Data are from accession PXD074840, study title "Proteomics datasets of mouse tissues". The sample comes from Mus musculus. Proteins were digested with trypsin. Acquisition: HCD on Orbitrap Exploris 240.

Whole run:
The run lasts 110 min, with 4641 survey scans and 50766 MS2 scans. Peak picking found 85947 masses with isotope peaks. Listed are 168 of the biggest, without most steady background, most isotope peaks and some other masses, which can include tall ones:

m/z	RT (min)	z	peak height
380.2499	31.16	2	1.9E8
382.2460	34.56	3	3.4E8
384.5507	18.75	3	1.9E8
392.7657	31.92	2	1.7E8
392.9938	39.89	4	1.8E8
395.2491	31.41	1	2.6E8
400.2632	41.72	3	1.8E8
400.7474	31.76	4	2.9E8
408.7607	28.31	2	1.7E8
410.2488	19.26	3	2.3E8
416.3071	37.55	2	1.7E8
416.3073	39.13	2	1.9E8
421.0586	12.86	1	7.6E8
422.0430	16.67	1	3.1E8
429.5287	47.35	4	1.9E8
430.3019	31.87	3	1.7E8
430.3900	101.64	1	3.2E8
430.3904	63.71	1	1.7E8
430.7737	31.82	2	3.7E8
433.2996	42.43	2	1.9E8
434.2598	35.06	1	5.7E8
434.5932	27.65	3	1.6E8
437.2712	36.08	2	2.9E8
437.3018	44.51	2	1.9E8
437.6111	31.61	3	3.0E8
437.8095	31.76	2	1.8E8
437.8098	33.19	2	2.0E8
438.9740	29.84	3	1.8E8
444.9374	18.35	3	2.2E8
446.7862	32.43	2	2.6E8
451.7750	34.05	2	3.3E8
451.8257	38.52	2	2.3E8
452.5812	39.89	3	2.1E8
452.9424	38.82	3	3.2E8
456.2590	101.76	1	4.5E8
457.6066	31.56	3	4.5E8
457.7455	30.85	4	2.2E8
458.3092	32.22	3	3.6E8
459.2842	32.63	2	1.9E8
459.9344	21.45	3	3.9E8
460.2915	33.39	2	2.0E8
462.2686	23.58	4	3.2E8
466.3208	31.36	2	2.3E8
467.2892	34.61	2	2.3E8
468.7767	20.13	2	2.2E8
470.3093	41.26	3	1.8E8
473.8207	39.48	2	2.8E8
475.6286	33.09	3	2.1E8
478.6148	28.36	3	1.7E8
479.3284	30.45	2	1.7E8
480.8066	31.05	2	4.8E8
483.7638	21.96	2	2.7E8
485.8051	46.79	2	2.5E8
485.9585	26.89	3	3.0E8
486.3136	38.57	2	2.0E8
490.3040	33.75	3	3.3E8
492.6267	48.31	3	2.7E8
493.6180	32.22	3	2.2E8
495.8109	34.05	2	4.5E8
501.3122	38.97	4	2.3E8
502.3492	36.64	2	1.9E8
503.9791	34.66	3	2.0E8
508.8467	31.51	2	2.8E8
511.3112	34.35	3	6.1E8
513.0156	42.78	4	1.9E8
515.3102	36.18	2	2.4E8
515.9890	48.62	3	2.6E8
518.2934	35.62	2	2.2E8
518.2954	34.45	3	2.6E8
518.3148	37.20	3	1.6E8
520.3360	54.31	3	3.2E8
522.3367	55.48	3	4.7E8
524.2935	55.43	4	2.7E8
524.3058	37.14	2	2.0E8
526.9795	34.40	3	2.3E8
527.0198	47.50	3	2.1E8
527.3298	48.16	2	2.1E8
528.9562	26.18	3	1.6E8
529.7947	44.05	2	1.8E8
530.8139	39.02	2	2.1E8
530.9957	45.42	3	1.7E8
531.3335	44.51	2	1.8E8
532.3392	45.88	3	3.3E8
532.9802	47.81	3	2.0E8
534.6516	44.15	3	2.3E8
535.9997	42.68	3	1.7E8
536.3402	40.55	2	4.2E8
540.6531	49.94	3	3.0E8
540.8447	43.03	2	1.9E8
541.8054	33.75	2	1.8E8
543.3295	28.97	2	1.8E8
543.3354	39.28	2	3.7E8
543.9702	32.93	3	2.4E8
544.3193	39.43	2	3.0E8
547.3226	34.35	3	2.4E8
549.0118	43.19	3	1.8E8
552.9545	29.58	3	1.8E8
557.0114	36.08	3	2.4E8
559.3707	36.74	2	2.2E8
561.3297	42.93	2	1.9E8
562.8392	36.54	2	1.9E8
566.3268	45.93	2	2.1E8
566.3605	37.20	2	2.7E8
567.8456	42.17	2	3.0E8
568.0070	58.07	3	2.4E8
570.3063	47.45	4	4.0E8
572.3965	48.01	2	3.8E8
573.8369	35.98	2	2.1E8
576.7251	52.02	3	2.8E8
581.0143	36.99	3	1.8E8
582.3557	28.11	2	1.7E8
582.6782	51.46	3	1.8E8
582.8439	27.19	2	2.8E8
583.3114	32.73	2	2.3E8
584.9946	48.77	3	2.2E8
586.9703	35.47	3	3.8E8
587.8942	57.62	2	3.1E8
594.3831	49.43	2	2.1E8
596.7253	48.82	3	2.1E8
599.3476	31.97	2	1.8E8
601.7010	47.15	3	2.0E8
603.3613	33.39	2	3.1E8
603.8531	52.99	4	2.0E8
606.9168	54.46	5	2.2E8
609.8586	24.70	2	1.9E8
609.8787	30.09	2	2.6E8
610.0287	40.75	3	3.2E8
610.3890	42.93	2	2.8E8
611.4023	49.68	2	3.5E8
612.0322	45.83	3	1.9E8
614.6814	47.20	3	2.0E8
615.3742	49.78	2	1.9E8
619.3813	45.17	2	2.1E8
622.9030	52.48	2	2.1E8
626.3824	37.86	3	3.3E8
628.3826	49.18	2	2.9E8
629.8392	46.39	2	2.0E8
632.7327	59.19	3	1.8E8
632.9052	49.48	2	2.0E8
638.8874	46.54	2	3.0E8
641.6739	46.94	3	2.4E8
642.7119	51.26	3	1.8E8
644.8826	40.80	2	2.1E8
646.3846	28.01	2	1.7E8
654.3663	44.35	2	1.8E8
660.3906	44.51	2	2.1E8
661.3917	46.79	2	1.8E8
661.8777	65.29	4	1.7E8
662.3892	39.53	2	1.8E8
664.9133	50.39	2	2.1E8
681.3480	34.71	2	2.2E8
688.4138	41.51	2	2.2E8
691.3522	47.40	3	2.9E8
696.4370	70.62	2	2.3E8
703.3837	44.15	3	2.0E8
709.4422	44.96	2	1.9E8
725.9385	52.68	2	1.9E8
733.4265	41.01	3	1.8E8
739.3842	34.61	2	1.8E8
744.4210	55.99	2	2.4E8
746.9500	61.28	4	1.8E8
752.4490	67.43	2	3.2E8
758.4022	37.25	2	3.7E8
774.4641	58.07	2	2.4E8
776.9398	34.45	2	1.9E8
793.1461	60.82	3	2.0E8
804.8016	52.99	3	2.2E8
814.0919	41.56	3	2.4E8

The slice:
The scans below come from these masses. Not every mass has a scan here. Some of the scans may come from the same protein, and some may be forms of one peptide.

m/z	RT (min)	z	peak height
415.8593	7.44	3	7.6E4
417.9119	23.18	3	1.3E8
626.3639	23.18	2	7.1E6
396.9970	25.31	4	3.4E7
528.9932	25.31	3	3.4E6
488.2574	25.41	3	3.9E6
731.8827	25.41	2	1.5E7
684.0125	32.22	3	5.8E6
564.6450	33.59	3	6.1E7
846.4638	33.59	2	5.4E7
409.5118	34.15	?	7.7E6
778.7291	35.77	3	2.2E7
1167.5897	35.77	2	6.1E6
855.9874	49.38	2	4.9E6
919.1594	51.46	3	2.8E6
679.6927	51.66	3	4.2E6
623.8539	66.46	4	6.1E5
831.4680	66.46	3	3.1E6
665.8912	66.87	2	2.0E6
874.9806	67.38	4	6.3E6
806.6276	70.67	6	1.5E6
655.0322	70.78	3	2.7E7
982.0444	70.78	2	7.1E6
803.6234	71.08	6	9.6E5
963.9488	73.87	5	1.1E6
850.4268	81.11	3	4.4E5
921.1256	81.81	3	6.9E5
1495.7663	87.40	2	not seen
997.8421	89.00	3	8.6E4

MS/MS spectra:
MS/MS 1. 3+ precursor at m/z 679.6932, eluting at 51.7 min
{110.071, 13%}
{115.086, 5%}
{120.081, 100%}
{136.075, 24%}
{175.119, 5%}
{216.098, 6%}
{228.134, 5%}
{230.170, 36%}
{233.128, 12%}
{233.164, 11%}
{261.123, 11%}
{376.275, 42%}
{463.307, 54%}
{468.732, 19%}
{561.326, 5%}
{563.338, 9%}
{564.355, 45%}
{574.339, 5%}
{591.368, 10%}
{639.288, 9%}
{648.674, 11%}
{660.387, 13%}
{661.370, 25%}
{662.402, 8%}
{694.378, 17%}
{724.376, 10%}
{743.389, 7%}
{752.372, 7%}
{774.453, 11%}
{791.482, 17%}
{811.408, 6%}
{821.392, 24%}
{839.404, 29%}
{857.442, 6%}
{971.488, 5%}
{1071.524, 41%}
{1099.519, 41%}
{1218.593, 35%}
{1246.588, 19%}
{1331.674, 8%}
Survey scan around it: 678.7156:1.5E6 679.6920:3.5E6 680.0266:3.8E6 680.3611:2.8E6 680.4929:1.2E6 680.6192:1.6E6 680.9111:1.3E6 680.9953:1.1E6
Top candidate: FDRGYISPYFINTSK[TMT6plex]
Confidence in the match: high, 99%
Protein: 60 kDa heat shock protein, mitochondrial (Hspd1, P63038)
Fragment annotation: 376.275 (y(1)); 463.307 (y(2)); 564.355 (y(3)); 791.482 (y(5)); 639.288 (b(5)); 752.372 (b(6)); 839.404 (b(7)); 468.732 (b(8)++); 1099.519 (b(9)); 1246.588 (b(10)); 660.387 (y(4)-H2O); 661.370 (y(4)-NH3); 774.453 (y(5)-NH3); 821.392 (b(7)-H2O); 724.376 (a(6)); 811.408 (a(7)); 1071.524 (a(9)); 1218.593 (a(10)); 216.098 (int NT); 228.134 (int IN); 233.128 (int PY-CO); 261.123 (int PY); 120.081 (imm F); 136.075 (imm Y); 230.170 (cleaved tag)

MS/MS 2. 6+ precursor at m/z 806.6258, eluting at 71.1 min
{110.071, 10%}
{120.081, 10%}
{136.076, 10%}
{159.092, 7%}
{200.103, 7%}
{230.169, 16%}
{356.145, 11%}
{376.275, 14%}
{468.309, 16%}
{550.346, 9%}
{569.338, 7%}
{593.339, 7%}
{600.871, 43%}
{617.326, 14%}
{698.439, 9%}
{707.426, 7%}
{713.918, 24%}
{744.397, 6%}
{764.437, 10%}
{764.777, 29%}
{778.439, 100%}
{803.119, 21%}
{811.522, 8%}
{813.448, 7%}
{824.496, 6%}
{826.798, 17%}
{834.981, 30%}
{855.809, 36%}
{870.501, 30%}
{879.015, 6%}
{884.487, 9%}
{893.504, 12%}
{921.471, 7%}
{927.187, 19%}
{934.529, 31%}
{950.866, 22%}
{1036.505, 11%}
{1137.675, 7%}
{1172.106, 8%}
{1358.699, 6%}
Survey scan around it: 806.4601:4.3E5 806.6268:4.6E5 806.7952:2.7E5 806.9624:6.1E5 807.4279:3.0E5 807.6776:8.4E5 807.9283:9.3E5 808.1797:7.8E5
Top candidate: [TMT6plex]-QSK[TMT6plex]PVTTPEEIAQVATISANGDK[TMT6plex]DIGNIISDAM[Oxidation]K[TMT6plex]K[TMT6plex] as its M+3 isotope
Confidence in the match: low, 55%
Protein: 60 kDa heat shock protein, mitochondrial (Hspd1, P63038), if the peptide is right
Fragment annotation: 376.275 (y(1)); 550.346 (b(6)++); 600.871 (b(7)++); 713.918 (b(9)++); 778.439 (b(10)++); 834.981 (b(11)++); 870.501 (b(12)++); 934.529 (b(13)++); 803.119 (p-H2O^6); 200.103 (int AQ); 356.145 (int PEE); 230.169 (cleaved tag)

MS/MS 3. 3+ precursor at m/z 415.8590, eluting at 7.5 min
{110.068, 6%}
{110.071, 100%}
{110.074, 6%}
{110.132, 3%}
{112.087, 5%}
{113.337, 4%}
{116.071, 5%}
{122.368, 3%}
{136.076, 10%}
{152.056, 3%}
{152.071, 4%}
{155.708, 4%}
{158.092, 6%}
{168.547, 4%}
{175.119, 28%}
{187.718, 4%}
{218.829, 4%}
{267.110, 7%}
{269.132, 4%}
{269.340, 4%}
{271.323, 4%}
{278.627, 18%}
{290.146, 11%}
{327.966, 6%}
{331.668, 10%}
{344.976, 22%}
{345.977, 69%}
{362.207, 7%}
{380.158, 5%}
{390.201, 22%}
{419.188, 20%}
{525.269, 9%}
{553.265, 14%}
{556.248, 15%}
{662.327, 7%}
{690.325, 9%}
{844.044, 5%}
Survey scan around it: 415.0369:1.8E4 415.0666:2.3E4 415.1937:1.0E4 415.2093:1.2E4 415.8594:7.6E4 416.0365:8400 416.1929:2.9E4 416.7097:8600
Top candidate: [TMT6plex]-C[Carbamidomethyl]YHHEDR
Confidence in the match: high, 99%
Protein: Zinc finger MIZ domain-containing protein 1 (Zmiz1, Q6P1E1) (or a close relative)
Fragment annotation: 175.119 (y(1)); 290.146 (y(2)); 419.188 (y(3)); 556.248 (y(4)); 278.627 (y(4)++); 390.201 (b(1)); 553.265 (b(2)); 690.325 (b(3)); 158.092 (y(1)-NH3); 362.207 (a(1)); 525.269 (a(2)); 662.327 (a(3)); 267.110 (int HE); 110.071 (imm H); 112.087 (imm R-NH3); 136.076 (imm Y)

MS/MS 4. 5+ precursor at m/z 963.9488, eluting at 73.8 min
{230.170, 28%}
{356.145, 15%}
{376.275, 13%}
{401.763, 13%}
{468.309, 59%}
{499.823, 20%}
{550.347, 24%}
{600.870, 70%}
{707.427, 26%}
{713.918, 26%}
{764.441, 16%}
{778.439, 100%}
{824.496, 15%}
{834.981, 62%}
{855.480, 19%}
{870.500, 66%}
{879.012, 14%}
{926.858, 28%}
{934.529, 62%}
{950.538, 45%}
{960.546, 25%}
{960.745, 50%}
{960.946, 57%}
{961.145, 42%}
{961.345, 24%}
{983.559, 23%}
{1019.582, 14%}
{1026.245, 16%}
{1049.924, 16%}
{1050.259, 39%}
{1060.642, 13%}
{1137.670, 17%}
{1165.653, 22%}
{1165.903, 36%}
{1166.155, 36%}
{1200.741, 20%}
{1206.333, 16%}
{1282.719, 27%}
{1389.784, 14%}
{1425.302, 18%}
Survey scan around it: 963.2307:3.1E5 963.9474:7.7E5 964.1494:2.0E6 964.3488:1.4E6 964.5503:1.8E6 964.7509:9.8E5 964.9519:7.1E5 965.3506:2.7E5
Top candidate: [TMT6plex]-QSK[TMT6plex]PVTTPEEIAQVATISANGDK[TMT6plex]DIGNIISDAMK[TMT6plex]K[TMT6plex]
Confidence in the match: fairly high, 95%
Protein: 60 kDa heat shock protein, mitochondrial (Hspd1, P63038)
Fragment annotation: 376.275 (y(1)); 468.309 (y(4)++); 1137.670 (y(6)); 824.496 (y(11)++); 1060.642 (y(13)++); 707.427 (y(13)+++); 1282.719 (y(18)++); 855.480 (y(18)+++); 1389.784 (y(20)++); 926.858 (y(20)+++); 1425.302 (y(21)++); 950.538 (y(21)+++); 983.559 (y(22)+++); 1026.245 (y(23)+++); 1049.924 (y(24)+++); 401.763 (b(3)++); 499.823 (b(5)++); 550.347 (b(6)++); 1200.741 (b(7)); 600.870 (b(7)++); 713.918 (b(9)++); 778.439 (b(10)++); 834.981 (b(11)++); 870.500 (b(12)++); 934.529 (b(13)++); 1019.582 (b(15)++); 960.546 (p-NH3^5); 356.145 (int PEE); 230.170 (cleaved tag); 960.745 (p-NH3^5 isotope); 960.946 (p-NH3^5 2nd isotope); 961.145 (p-NH3^5 3rd isotope); 1050.259 (y(24)+++ isotope)

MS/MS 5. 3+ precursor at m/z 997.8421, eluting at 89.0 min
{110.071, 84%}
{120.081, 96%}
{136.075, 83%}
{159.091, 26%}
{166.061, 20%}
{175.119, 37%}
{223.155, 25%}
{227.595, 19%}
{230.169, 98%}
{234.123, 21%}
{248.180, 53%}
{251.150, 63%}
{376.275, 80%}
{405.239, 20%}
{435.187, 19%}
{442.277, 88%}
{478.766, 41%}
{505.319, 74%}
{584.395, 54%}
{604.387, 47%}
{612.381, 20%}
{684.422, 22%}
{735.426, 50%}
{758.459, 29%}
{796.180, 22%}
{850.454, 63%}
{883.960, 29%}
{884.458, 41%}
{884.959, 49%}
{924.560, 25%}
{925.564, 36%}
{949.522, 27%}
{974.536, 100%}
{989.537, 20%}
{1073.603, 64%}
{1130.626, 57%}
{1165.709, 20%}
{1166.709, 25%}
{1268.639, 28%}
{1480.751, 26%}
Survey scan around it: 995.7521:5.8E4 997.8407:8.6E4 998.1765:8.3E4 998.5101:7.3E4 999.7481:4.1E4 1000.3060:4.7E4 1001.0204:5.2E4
Top candidate: [TMT6plex]-ILQSSSEVGYDAMLGDFVN[Deamidated]MVEK[TMT6plex]
Confidence in the match: high, 99%
Protein: 60 kDa heat shock protein, mitochondrial (Hspd1, P63038)
Fragment annotation: 376.275 (y(1)); 505.319 (y(2)); 604.387 (y(3)); 735.426 (y(4)); 850.454 (y(5)); 949.522 (y(6)); 1268.639 (y(9)); 584.395 (b(3)); 758.459 (b(5)); 974.536 (b(7)); 1073.603 (b(8)); 1130.626 (b(9)); 435.187 (int VGYD); 120.081 (imm F); 136.075 (imm Y); 230.169 (cleaved tag)

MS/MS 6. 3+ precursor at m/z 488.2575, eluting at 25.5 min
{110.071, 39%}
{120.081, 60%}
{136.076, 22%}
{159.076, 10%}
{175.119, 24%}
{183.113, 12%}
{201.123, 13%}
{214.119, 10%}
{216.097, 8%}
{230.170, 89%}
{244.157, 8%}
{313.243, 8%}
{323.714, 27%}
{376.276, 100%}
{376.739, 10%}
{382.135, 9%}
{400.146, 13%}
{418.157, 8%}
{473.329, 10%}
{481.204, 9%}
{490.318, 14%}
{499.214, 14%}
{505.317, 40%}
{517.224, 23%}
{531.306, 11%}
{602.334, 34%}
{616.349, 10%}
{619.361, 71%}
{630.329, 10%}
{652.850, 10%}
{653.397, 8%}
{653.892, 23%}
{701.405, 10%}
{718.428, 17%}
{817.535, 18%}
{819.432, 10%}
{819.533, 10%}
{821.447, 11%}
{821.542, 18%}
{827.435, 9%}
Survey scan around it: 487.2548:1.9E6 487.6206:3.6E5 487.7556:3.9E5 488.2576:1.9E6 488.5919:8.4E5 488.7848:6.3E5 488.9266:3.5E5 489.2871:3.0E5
Top candidate: VGGTSDVEVNEK[TMT6plex]
Confidence in the match: high, 99%
Protein: 60 kDa heat shock protein, mitochondrial (Hspd1, P63038)
Fragment annotation: 376.276 (y(1)); 505.317 (y(2)); 619.361 (y(3)); 718.428 (y(4)); 214.119 (b(3)); 517.224 (b(6)); 244.157 (y(2)-H2O++); 602.334 (y(3)-NH3); 701.405 (y(4)-NH3); 499.214 (b(6)-H2O); 216.097 (int GGT); 230.170 (cleaved tag)

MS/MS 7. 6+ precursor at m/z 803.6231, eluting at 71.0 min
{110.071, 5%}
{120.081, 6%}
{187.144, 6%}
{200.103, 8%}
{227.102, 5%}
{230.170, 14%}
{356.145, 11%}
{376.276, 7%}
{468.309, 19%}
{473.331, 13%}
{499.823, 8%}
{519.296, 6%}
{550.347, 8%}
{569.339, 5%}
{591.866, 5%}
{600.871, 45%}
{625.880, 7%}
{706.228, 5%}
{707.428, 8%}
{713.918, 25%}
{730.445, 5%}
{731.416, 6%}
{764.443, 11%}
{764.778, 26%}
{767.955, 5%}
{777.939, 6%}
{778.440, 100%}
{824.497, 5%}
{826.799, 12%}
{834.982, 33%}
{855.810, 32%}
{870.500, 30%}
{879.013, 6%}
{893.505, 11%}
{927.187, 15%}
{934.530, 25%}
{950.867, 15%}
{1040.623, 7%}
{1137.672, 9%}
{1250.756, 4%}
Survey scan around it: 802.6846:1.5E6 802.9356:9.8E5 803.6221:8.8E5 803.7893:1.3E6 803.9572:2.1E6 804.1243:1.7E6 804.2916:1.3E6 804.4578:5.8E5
Relative to scan 4, the neutral mass is about 0.99 Da heavier. The peaks in common include that scan's b(11)++, b(12)++, b(13)++, y(1), y(4)++, y(6), y(11)++ and y(13)+++. Moved by the same mass, divided by the ion's charge: scan 4's y(18)+++ to 855.810, y(20)+++ to 927.187, y(21)+++ to 950.867.
Top candidate: [TMT6plex]-QSK[TMT6plex]PVTTPEEIAQVATISAN[Deamidated]GDK[TMT6plex]DIGNIISDAMK[TMT6plex]K[TMT6plex]
Confidence in the match: medium, 80%
Protein: 60 kDa heat shock protein, mitochondrial (Hspd1, P63038), if the peptide is right
Fragment annotation: 376.276 (y(1)); 468.309 (y(4)++); 1137.672 (y(6)); 569.339 (y(6)++); 1250.756 (y(7)); 625.880 (y(7)++); 767.955 (y(10)++); 824.497 (y(11)++); 707.428 (y(13)+++); 764.778 (y(15)+++); 826.799 (y(17)+++); 855.810 (y(18)+++); 893.505 (y(19)+++); 927.187 (y(20)+++); 950.867 (y(21)+++); 499.823 (b(5)++); 550.347 (b(6)++); 600.871 (b(7)++); 713.918 (b(9)++); 778.440 (b(10)++); 834.982 (b(11)++); 870.500 (b(12)++); 934.530 (b(13)++); 730.445 (y(9)-H2O++); 591.866 (b(7)-H2O++); 200.103 (int AQ); 227.102 (int PE); 356.145 (int PEE); 230.170 (cleaved tag)

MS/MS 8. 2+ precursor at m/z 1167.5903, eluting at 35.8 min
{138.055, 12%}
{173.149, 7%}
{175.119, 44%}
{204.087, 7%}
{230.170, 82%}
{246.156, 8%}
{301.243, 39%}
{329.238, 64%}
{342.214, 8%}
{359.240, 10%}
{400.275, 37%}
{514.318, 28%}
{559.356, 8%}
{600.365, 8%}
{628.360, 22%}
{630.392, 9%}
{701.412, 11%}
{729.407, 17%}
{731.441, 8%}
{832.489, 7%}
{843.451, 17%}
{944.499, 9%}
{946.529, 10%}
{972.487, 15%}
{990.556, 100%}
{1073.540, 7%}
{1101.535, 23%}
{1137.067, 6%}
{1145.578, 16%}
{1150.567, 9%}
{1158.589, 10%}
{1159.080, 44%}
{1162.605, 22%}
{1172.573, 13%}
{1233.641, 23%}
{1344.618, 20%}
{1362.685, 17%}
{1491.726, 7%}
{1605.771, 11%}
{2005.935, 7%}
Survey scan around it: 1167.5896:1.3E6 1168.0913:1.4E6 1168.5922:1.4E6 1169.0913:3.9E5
Top candidate: [TMT6plex]-VANNTNEEAGDGTTTATVLAR
Confidence in the match: high, 99%
Protein: 60 kDa heat shock protein, mitochondrial (Hspd1, P63038)
Fragment annotation: 175.119 (y(1)); 246.156 (y(2)); 359.240 (y(3)); 559.356 (y(5)); 630.392 (y(6)); 731.441 (y(7)); 832.489 (y(8)); 990.556 (y(10)); 1162.605 (y(12)); 1233.641 (y(13)); 1362.685 (y(14)); 1491.726 (y(15)); 1605.771 (y(16)); 2005.935 (y(20)); 329.238 (b(1)); 400.275 (b(2)); 514.318 (b(3)); 628.360 (b(4)); 729.407 (b(5)); 843.451 (b(6)); 972.487 (b(7)); 1101.535 (b(8)); 1172.573 (b(9)); 1344.618 (b(11)); 342.214 (y(3)-NH3); 1145.578 (y(12)-NH3); 301.243 (a(1)); 600.365 (a(4)); 701.412 (a(5)); 944.499 (a(7)); 1073.540 (a(8)); 1158.589 (p-H2O++); 1159.080 (p-NH3++); 230.170 (cleaved tag)

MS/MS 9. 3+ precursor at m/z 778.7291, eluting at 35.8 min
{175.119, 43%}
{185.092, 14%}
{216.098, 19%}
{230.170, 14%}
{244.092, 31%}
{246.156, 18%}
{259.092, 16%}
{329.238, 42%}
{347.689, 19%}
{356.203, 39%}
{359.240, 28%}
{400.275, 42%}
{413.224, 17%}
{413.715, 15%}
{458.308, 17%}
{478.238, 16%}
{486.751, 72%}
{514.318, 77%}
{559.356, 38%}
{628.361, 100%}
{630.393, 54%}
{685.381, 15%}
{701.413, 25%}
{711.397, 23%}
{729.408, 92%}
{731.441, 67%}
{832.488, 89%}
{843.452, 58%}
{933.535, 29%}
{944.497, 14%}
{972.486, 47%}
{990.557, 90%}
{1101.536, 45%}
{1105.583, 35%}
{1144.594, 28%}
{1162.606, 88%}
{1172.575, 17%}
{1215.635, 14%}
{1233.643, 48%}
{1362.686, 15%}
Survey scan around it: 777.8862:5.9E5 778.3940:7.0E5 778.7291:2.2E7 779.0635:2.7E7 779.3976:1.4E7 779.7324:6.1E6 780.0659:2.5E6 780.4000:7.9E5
Same neutral mass as scan 8, in a different charge state and at about the same time. Shared peaks include that scan's y(5), y(6), y(7), y(8), y(10), y(12), y(13) and y(14).
Top candidate: [TMT6plex]-VANNTNEEAGDGTTTATVLAR
Confidence in the match: high, 99%
Protein: 60 kDa heat shock protein, mitochondrial (Hspd1, P63038)
Fragment annotation: 175.119 (y(1)); 246.156 (y(2)); 359.240 (y(3)); 458.308 (y(4)); 559.356 (y(5)); 630.393 (y(6)); 731.441 (y(7)); 832.488 (y(8)); 933.535 (y(9)); 990.557 (y(10)); 1105.583 (y(11)); 1162.606 (y(12)); 1233.643 (y(13)); 1362.686 (y(14)); 329.238 (b(1)); 400.275 (b(2)); 514.318 (b(3)); 628.361 (b(4)); 729.408 (b(5)); 843.452 (b(6)); 972.486 (b(7)); 1101.536 (b(8)); 1172.575 (b(9)); 1144.594 (y(12)-H2O); 1215.635 (y(13)-H2O); 711.397 (b(5)-H2O); 701.413 (a(5)); 944.497 (a(7)); 216.098 (int NT); 244.092 (int NE); 259.092 (int EE); 230.170 (cleaved tag)

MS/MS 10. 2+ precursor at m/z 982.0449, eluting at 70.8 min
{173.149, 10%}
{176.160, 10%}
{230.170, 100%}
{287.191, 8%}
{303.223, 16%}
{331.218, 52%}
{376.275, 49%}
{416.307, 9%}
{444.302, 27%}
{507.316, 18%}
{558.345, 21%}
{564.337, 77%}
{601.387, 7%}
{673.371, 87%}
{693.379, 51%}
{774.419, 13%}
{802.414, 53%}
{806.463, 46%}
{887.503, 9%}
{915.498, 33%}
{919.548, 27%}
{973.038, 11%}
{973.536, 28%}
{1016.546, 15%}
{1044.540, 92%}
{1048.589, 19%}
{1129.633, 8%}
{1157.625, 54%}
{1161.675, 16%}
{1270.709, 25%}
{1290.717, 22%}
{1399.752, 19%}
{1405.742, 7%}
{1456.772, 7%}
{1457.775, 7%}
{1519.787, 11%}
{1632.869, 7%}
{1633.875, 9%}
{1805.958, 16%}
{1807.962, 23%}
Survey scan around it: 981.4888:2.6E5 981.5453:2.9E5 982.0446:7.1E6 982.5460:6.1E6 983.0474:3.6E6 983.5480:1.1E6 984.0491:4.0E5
Top candidate: [TMT6plex]-TLNDELEIIEGMK[TMT6plex]
Confidence in the match: high, 99%
Protein: 60 kDa heat shock protein, mitochondrial (Hspd1, P63038)
Fragment annotation: 376.275 (y(1)); 507.316 (y(2)); 564.337 (y(3)); 693.379 (y(4)); 806.463 (y(5)); 919.548 (y(6)); 1048.589 (y(7)); 1161.675 (y(8)); 1290.717 (y(9)); 1405.742 (y(10)); 1519.787 (y(11)); 1632.869 (y(12)); 331.218 (b(1)); 444.302 (b(2)); 558.345 (b(3)); 673.371 (b(4)); 802.414 (b(5)); 915.498 (b(6)); 1044.540 (b(7)); 1157.625 (b(8)); 1270.709 (b(9)); 1399.752 (b(10)); 1456.772 (b(11)); 303.223 (a(1)); 416.307 (a(2)); 774.419 (a(5)); 887.503 (a(6)); 1016.546 (a(7)); 1129.633 (a(8)); 973.038 (p-H2O++); 973.536 (p-NH3++); 230.170 (cleaved tag); 1457.775 (b(11) isotope); 1633.875 (y(12) isotope)

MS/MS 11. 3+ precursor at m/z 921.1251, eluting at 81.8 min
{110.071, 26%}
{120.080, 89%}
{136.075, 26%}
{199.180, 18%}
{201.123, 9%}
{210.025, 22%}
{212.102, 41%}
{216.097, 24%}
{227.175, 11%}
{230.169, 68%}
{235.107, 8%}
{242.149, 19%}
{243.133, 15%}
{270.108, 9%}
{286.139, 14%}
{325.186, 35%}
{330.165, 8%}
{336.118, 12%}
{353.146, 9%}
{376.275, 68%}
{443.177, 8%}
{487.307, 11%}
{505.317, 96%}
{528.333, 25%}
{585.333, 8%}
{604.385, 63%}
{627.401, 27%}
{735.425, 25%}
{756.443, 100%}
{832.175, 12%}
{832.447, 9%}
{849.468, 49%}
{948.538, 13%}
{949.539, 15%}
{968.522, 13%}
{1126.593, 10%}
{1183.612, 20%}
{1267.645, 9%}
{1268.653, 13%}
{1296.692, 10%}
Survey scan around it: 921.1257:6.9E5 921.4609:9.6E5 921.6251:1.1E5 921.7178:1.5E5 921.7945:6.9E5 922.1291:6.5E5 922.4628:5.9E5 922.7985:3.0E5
Against scan 5, the neutral mass is about 230.15 Da lighter. The peaks in common include scan 5's y(1), y(2), y(3) and y(4).
Top candidate: ILQSSSEVGYDAMLGDFVNMVEK[TMT6plex]
Confidence in the match: fairly high, 90%
Protein: 60 kDa heat shock protein, mitochondrial (Hspd1, P63038)
Fragment annotation: 376.275 (y(1)); 505.317 (y(2)); 604.385 (y(3)); 735.425 (y(4)); 849.468 (y(5)); 948.538 (y(6)); 1267.645 (y(9)); 227.175 (b(2)); 487.307 (y(2)-H2O); 832.447 (y(5)-NH3); 199.180 (a(2)); 216.097 (int QS); 242.149 (int LQ); 286.139 (int EVG); 336.118 (int GYD); 120.080 (imm F); 136.075 (imm Y); 230.169 (cleaved tag); 949.539 (y(6) isotope); 1268.653 (y(9) isotope)

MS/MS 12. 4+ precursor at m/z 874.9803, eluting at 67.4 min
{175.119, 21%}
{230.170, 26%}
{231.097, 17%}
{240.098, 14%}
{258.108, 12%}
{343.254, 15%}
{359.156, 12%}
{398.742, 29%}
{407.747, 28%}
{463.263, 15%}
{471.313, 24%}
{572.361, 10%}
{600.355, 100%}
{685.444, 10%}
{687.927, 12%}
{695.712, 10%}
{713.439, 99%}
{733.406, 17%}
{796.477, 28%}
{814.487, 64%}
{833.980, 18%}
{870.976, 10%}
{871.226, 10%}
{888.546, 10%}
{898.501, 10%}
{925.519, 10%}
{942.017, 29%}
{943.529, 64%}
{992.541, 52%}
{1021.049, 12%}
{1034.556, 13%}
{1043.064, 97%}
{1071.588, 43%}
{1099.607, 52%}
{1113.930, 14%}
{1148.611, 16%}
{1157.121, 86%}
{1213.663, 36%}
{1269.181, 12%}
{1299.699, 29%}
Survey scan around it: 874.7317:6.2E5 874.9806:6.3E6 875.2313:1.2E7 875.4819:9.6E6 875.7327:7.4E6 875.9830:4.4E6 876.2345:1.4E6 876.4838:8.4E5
Top candidate: [TMT6plex]-IQEITEQLDITTSEYEK[TMT6plex]EK[TMT6plex]LNER
Confidence in the match: high, 99%
Protein: 60 kDa heat shock protein, mitochondrial (Hspd1, P63038)
Fragment annotation: 175.119 (y(1)); 888.546 (y(5)); 687.927 (y(7)++); 833.980 (y(9)++); 898.501 (y(10)++); 942.017 (y(11)++); 992.541 (y(12)++); 1043.064 (y(13)++); 695.712 (y(13)+++); 1099.607 (y(14)++); 733.406 (y(14)+++); 1157.121 (y(15)++); 1213.663 (y(16)++); 343.254 (b(1)); 471.313 (b(2)); 600.355 (b(3)); 713.439 (b(4)); 814.487 (b(5)); 943.529 (b(6)); 1071.588 (b(7)); 1299.699 (b(9)); 1034.556 (y(13)-NH3++); 1148.611 (y(15)-NH3++); 1269.181 (y(17)-NH3++); 796.477 (b(5)-H2O); 925.519 (b(6)-H2O); 572.361 (a(3)); 685.444 (a(4)); 231.097 (int TE); 240.098 (int QE-H2O); 258.108 (int QE); 359.156 (int TEQ); 230.170 (cleaved tag)

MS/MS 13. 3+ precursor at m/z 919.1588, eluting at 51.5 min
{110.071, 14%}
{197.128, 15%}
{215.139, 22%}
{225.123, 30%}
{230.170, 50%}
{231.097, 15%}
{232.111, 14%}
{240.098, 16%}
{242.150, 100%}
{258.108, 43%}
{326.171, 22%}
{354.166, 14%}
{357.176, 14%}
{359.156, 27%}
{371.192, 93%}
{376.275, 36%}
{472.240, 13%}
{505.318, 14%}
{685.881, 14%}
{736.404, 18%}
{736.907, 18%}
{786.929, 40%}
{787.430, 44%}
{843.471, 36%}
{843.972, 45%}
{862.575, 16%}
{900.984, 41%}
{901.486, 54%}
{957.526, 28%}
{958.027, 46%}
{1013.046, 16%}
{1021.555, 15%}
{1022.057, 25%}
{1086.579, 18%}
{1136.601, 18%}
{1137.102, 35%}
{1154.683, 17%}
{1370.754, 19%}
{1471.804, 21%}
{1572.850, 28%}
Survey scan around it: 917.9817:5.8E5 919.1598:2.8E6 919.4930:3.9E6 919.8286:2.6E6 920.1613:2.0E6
Top candidate: IQEITEQLDITTSEYEK[TMT6plex]EK[TMT6plex]
Confidence in the match: high, 99%
Protein: 60 kDa heat shock protein, mitochondrial (Hspd1, P63038)
Fragment annotation: 376.275 (y(1)); 505.318 (y(2)); 862.575 (y(3)); 1154.683 (y(5)); 1370.754 (y(7)); 685.881 (y(7)++); 1471.804 (y(8)); 736.404 (y(8)++); 1572.850 (y(9)); 786.929 (y(9)++); 843.471 (y(10)++); 900.984 (y(11)++); 957.526 (y(12)++); 1021.555 (y(13)++); 1136.601 (y(15)++); 242.150 (b(2)); 371.192 (b(3)); 1013.046 (y(13)-NH3++); 225.123 (b(2)-NH3); 354.166 (b(3)-NH3); 197.128 (int IT-H2O); 215.139 (int IT); 231.097 (int TE); 240.098 (int QE-H2O); 258.108 (int QE); 357.176 (int QLD); 359.156 (int TEQ); 472.240 (int QEIT); 230.170 (cleaved tag); 736.907 (y(8)++ isotope); 787.430 (y(9)++ isotope); 843.972 (y(10)++ isotope); 901.486 (y(11)++ isotope); 958.027 (y(12)++ isotope); 1022.057 (y(13)++ isotope); 1137.102 (y(15)++ isotope)

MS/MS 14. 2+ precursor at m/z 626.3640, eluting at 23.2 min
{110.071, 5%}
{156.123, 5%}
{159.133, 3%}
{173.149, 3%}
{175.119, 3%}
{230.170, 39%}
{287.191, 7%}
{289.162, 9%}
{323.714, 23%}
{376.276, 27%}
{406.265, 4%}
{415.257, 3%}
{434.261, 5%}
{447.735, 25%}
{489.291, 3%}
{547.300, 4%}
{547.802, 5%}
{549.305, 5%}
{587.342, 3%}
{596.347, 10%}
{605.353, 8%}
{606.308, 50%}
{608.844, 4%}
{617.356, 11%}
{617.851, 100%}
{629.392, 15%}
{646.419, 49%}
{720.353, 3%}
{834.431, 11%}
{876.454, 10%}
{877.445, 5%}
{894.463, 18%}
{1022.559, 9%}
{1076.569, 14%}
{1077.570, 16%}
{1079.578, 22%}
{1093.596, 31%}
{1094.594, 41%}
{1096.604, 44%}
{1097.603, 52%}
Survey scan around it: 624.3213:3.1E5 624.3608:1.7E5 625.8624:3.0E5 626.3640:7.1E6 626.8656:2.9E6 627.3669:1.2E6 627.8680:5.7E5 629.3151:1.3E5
Top candidate: [TMT6plex]-GFGDNRK[TMT6plex]
Confidence in the match: fairly high, 95%
Protein: 60 kDa heat shock protein, mitochondrial (Hspd1, P63038)
Fragment annotation: 376.276 (y(1)); 646.419 (y(3)); 287.191 (b(1)); 434.261 (b(2)); 606.308 (b(4)); 720.353 (b(5)); 876.454 (b(6)); 629.392 (y(3)-NH3); 406.265 (a(2)); 617.356 (p-H2O++); 617.851 (p-NH3++); 230.170 (cleaved tag)

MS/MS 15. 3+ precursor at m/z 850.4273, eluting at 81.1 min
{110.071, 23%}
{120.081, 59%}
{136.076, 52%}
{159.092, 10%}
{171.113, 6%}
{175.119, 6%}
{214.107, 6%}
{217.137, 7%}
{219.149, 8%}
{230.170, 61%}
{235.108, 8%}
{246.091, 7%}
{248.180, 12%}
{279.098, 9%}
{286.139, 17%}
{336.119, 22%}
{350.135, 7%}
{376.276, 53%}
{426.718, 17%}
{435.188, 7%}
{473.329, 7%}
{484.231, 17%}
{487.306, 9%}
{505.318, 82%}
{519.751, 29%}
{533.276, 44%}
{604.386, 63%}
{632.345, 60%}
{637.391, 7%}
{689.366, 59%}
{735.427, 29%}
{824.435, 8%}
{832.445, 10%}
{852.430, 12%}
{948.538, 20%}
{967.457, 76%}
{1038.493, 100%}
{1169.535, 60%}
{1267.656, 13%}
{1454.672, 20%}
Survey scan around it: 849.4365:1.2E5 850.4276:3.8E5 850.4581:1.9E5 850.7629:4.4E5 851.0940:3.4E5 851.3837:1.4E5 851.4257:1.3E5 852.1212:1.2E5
Against scan 11, this peptide measures about 212.09 Da lighter. Shared peaks include that scan's y(1), y(2), y(3), y(4), y(6) and y(9).
Top candidate: [TMT6plex]-SSEVGYDAMLGDFVNMVEK[TMT6plex]
Confidence in the match: high, 99%
Protein: 60 kDa heat shock protein, mitochondrial (Hspd1, P63038)
Fragment annotation: 376.276 (y(1)); 505.318 (y(2)); 604.386 (y(3)); 735.427 (y(4)); 948.538 (y(6)); 1267.656 (y(9)); 533.276 (b(3)); 632.345 (b(4)); 689.366 (b(5)); 852.430 (b(6)); 967.457 (b(7)); 1038.493 (b(8)); 1169.535 (b(9)); 1454.672 (b(12)); 487.306 (y(2)-H2O); 832.445 (y(5)-NH3); 824.435 (a(6)); 171.113 (int LG); 246.091 (int NM); 279.098 (int YD); 286.139 (int EVG); 336.119 (int GYD); 350.135 (int YDA); 435.188 (int VGYD); 120.081 (imm F); 136.076 (imm Y); 230.170 (cleaved tag)

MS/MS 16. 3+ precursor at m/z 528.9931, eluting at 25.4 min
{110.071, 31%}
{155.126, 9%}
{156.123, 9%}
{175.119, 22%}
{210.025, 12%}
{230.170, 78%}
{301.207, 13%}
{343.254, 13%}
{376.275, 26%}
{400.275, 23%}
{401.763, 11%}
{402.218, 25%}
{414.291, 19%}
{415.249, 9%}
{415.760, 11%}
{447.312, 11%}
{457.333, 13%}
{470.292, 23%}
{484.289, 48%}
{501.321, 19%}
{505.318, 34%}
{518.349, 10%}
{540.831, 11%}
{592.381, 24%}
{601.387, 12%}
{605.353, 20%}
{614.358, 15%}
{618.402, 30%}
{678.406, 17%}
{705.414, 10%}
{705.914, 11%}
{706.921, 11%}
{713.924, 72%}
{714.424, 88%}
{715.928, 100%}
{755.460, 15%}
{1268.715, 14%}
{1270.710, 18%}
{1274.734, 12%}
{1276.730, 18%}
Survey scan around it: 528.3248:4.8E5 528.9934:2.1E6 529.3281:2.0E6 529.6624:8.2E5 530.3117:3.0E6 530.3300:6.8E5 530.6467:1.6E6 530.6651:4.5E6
Top candidate: [TMT6plex]-GDK[TMT6plex]AHIEK[TMT6plex]
Confidence in the match: high, 99%
Protein: 60 kDa heat shock protein, mitochondrial (Hspd1, P63038)
Fragment annotation: 376.275 (y(1)); 505.318 (y(2)); 618.402 (y(3)); 755.460 (y(4)); 592.381 (y(6)++); 402.218 (b(2)); 415.760 (b(4)++); 484.289 (b(5)++); 540.831 (b(6)++); 605.353 (b(7)++); 110.071 (imm H); 230.170 (cleaved tag)

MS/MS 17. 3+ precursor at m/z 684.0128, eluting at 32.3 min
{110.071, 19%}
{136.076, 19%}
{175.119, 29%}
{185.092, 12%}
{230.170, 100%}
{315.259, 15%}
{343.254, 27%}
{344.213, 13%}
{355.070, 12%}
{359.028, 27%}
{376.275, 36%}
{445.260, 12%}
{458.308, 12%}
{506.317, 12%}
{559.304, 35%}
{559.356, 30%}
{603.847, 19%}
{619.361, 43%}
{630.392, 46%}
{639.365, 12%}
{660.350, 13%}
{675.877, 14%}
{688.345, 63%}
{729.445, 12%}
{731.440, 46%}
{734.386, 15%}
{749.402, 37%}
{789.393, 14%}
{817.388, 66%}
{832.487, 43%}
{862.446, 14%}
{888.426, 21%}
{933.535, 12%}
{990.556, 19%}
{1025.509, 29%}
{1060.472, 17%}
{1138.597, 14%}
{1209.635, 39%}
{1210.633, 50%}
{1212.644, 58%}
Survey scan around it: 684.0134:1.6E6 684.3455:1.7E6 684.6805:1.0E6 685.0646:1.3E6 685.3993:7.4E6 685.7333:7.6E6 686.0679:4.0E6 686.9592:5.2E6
Compared with scan 9, the neutral mass is about 284.15 Da lighter. The peaks in common include scan 9's y(1), y(4), y(5), y(6), y(7), y(8), y(9) and y(10). Moved by the same mass: scan 9's b(4) to 344.213 (b(1) here), b(5) to 445.260 (b(2) here), b(6) to 559.304 (b(3) here), b(7) to 688.345 (b(4) here), b(8) to 817.388 (b(5) here).
Top candidate: [TMT6plex]-NTNEEAGDGTTTATVLAR
Confidence in the match: high, 99%
Protein: 60 kDa heat shock protein, mitochondrial (Hspd1, P63038)
Fragment annotation: 175.119 (y(1)); 458.308 (y(4)); 559.356 (y(5)); 630.392 (y(6)); 731.440 (y(7)); 832.487 (y(8)); 933.535 (y(9)); 990.556 (y(10)); 344.213 (b(1)); 445.260 (b(2)); 559.304 (b(3)); 688.345 (b(4)); 817.388 (b(5)); 888.426 (b(6)); 1060.472 (b(8)); 660.350 (a(4)); 789.393 (a(5)); 1025.509 (p++); 230.170 (cleaved tag)

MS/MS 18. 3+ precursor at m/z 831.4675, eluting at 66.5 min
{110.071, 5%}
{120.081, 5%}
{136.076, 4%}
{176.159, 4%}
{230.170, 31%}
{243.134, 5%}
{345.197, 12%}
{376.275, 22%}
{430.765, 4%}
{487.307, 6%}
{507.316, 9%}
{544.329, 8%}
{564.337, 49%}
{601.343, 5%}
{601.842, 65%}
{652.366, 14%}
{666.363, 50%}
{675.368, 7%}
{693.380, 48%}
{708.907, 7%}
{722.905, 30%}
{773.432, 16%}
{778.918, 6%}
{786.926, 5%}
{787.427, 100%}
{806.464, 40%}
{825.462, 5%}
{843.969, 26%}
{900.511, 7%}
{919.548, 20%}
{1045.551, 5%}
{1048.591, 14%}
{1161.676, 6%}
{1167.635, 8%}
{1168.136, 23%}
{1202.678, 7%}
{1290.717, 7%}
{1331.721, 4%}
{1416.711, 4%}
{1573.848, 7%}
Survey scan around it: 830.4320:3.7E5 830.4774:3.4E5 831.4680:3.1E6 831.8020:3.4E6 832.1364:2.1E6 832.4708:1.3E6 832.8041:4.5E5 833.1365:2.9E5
Against scan 10, the neutral mass is about 529.31 Da heavier. The peaks in common include that scan's y(2), y(3), y(4), y(5), y(6), y(7), y(8) and y(9). Shifted by that mass: scan 10's b(4) to 1202.678 (b(7) here), b(5) to 1331.721 (b(8) here), b(7) to 1573.848 (b(10) here).
Top candidate: [TMT6plex]-DGK[TMT6plex]TLNDELEIIEGMK[TMT6plex]
Confidence in the match: high, 99%
Protein: 60 kDa heat shock protein, mitochondrial (Hspd1, P63038)
Fragment annotation: 376.275 (y(1)); 507.316 (y(2)); 564.337 (y(3)); 693.380 (y(4)); 806.464 (y(5)); 919.548 (y(6)); 1048.591 (y(7)); 1161.676 (y(8)); 1290.717 (y(9)); 345.197 (b(1)); 430.765 (b(4)++); 487.307 (b(5)++); 544.329 (b(6)++); 1202.678 (b(7)); 601.842 (b(7)++); 1331.721 (b(8)); 666.363 (b(8)++); 722.905 (b(9)++); 1573.848 (b(10)); 787.427 (b(10)++); 843.969 (b(11)++); 900.511 (b(12)++); 675.368 (y(4)-H2O); 778.918 (b(10)-NH3++); 825.462 (p-H2O+++); 243.134 (int EL); 230.170 (cleaved tag)

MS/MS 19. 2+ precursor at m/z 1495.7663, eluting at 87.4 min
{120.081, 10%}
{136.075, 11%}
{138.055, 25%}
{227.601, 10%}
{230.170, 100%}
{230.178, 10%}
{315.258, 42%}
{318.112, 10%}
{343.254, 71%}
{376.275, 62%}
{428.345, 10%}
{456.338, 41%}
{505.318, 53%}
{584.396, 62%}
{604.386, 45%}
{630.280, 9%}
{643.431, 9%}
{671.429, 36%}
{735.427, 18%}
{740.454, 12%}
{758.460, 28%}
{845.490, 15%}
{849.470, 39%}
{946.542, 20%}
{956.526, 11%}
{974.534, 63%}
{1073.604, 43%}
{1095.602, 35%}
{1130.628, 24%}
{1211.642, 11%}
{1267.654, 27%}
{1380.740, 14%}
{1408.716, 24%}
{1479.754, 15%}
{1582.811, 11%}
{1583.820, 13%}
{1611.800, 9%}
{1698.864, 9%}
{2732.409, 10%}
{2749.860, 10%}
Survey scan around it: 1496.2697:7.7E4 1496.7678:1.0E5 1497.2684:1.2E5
Against scan 11, the neutral mass is about 229.16 Da heavier. Shared peaks include that scan's y(1), y(2), y(3), y(4), y(5) and y(9). Shifted by that mass: scan 11's b(2) to 456.338.
Top candidate: [TMT6plex]-ILQSSSEVGYDAMLGDFVNMVEK[TMT6plex]
Confidence in the match: high, 99%
Protein: 60 kDa heat shock protein, mitochondrial (Hspd1, P63038)
Fragment annotation: 376.275 (y(1)); 505.318 (y(2)); 604.386 (y(3)); 735.427 (y(4)); 849.470 (y(5)); 1095.602 (y(7)); 1267.654 (y(9)); 1380.740 (y(10)); 1582.811 (y(12)); 343.254 (b(1)); 456.338 (b(2)); 584.396 (b(3)); 671.429 (b(4)); 758.460 (b(5)); 845.490 (b(6)); 974.534 (b(7)); 1073.604 (b(8)); 1130.628 (b(9)); 1408.716 (b(11)); 1479.754 (b(12)); 740.454 (b(5)-H2O); 956.526 (b(7)-H2O); 315.258 (a(1)); 428.345 (a(2)); 643.431 (a(4)); 946.542 (a(7)); 318.112 (int DAM); 120.081 (imm F); 136.075 (imm Y); 230.170 (cleaved tag); 1583.820 (y(12) isotope)

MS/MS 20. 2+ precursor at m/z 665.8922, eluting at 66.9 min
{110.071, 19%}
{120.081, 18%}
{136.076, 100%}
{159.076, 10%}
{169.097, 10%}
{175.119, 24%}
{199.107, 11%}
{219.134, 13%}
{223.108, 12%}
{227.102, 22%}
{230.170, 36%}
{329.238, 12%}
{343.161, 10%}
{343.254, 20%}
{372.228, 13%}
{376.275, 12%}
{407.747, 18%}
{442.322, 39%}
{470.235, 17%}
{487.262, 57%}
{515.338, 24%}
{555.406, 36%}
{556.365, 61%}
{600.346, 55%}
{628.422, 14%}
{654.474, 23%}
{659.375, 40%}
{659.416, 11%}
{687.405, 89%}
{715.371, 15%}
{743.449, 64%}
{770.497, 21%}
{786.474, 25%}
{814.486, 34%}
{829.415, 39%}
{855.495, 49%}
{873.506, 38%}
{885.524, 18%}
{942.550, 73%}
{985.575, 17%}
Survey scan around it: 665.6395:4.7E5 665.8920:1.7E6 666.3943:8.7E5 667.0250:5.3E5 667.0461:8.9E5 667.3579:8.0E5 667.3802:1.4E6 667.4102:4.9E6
Top candidate: [TMT6plex]-TALLDAAGVASL
Confidence in the match: high, 99%
Protein: 60 kDa heat shock protein, mitochondrial (Hspd1, P63038)
Fragment annotation: 219.134 (y(2)); 515.338 (b(3)); 628.422 (b(4)); 743.449 (b(5)); 814.486 (b(6)); 885.524 (b(7)); 942.550 (b(8)); 230.170 (cleaved tag)

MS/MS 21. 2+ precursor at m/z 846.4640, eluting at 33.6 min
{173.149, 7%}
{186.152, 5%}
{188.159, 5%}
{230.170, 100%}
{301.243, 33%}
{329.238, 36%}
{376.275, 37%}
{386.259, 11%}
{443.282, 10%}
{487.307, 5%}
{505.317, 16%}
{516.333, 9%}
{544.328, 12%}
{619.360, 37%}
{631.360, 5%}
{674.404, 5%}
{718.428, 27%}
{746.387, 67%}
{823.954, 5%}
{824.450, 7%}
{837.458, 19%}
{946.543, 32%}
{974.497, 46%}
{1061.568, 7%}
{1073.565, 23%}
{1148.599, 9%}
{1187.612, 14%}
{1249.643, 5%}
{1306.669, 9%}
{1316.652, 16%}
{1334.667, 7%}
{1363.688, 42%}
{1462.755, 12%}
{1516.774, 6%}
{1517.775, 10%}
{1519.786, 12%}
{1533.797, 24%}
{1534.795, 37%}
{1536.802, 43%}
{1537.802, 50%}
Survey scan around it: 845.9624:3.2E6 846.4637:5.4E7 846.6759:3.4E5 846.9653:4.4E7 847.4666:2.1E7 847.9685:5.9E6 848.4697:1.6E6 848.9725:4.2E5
Compared with scan 6, this peptide measures about 229.16 Da heavier. The peaks in common include that scan's y(1), y(2), y(3) and y(4). Moved by the same mass: that scan's b(3) to 443.282, b(6) to 746.387.
Top candidate: [TMT6plex]-VGGTSDVEVNEK[TMT6plex]
Confidence in the match: high, 99%
Protein: 60 kDa heat shock protein, mitochondrial (Hspd1, P63038)
Fragment annotation: 376.275 (y(1)); 505.317 (y(2)); 619.360 (y(3)); 718.428 (y(4)); 946.543 (y(6)); 1061.568 (y(7)); 1148.599 (y(8)); 1249.643 (y(9)); 1306.669 (y(10)); 1363.688 (y(11)); 329.238 (b(1)); 386.259 (b(2)); 443.282 (b(3)); 544.328 (b(4)); 631.360 (b(5)); 746.387 (b(6)); 974.497 (b(8)); 1073.565 (b(9)); 1187.612 (b(10)); 1316.652 (b(11)); 487.307 (y(2)-H2O); 301.243 (a(1)); 516.333 (a(4)); 837.458 (p-H2O++); 230.170 (cleaved tag)

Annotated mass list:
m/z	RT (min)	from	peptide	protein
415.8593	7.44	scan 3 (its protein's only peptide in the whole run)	[TMT6plex]-C[Carbamidomethyl]YHHEDR	Zmiz1 (or a close relative) (rests on one peptide)
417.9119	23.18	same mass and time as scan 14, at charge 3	[TMT6plex]-GFGDNRK[TMT6plex]	Hspd1
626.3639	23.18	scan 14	[TMT6plex]-GFGDNRK[TMT6plex]	Hspd1
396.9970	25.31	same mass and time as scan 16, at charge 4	[TMT6plex]-GDK[TMT6plex]AHIEK[TMT6plex]	Hspd1
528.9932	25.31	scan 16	[TMT6plex]-GDK[TMT6plex]AHIEK[TMT6plex]	Hspd1
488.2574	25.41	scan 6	VGGTSDVEVNEK[TMT6plex]	Hspd1
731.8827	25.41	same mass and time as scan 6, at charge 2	VGGTSDVEVNEK[TMT6plex]	Hspd1
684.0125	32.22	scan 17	[TMT6plex]-NTNEEAGDGTTTATVLAR	Hspd1
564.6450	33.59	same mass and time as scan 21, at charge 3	[TMT6plex]-VGGTSDVEVNEK[TMT6plex]	Hspd1
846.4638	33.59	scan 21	[TMT6plex]-VGGTSDVEVNEK[TMT6plex]	Hspd1
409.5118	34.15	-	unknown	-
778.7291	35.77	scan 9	[TMT6plex]-VANNTNEEAGDGTTTATVLAR	Hspd1
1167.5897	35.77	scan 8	[TMT6plex]-VANNTNEEAGDGTTTATVLAR	Hspd1
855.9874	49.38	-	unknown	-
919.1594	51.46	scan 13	IQEITEQLDITTSEYEK[TMT6plex]EK[TMT6plex]	Hspd1
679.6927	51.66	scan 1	FDRGYISPYFINTSK[TMT6plex]	Hspd1
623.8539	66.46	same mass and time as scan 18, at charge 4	[TMT6plex]-DGK[TMT6plex]TLNDELEIIEGMK[TMT6plex]	Hspd1
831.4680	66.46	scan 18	[TMT6plex]-DGK[TMT6plex]TLNDELEIIEGMK[TMT6plex]	Hspd1
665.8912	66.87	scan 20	[TMT6plex]-TALLDAAGVASL	Hspd1
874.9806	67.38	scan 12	[TMT6plex]-IQEITEQLDITTSEYEK[TMT6plex]EK[TMT6plex]LNER	Hspd1
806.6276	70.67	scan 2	[TMT6plex]-QSK[TMT6plex]PVTTPEEIAQVATISANGDK[TMT6plex]DIGNIISDAM[Oxidation]K[TMT6plex]K[TMT6plex] as its M+3 isotope (uncertain)	Hspd1, if the peptide is right
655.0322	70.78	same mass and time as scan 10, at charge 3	[TMT6plex]-TLNDELEIIEGMK[TMT6plex]	Hspd1
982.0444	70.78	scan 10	[TMT6plex]-TLNDELEIIEGMK[TMT6plex]	Hspd1
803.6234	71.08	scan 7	[TMT6plex]-QSK[TMT6plex]PVTTPEEIAQVATISAN[Deamidated]GDK[TMT6plex]DIGNIISDAMK[TMT6plex]K[TMT6plex] (uncertain)	Hspd1, if the peptide is right
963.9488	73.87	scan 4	[TMT6plex]-QSK[TMT6plex]PVTTPEEIAQVATISANGDK[TMT6plex]DIGNIISDAMK[TMT6plex]K[TMT6plex]	Hspd1
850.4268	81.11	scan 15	[TMT6plex]-SSEVGYDAMLGDFVNMVEK[TMT6plex]	Hspd1
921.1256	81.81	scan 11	ILQSSSEVGYDAMLGDFVNMVEK[TMT6plex]	Hspd1
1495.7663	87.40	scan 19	[TMT6plex]-ILQSSSEVGYDAMLGDFVNMVEK[TMT6plex]	Hspd1
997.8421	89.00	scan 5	[TMT6plex]-ILQSSSEVGYDAMLGDFVN[Deamidated]MVEK[TMT6plex]	Hspd1

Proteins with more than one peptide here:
- Scans 1, 4, 5, 6, 8, 9, 10, 11, 12, 13, 14, 15, 16, 17, 18, 19, 20 and 21: 14 peptides of 60 kDa heat shock protein, mitochondrial (Hspd1, P63038). These scans cover residues 101-121, 158-192, 203-233, 304-310, 362-369, 371-393, 406-417, 494-516 and 527-538 of its 573 residues. Scans 2 and 7 may belong here too.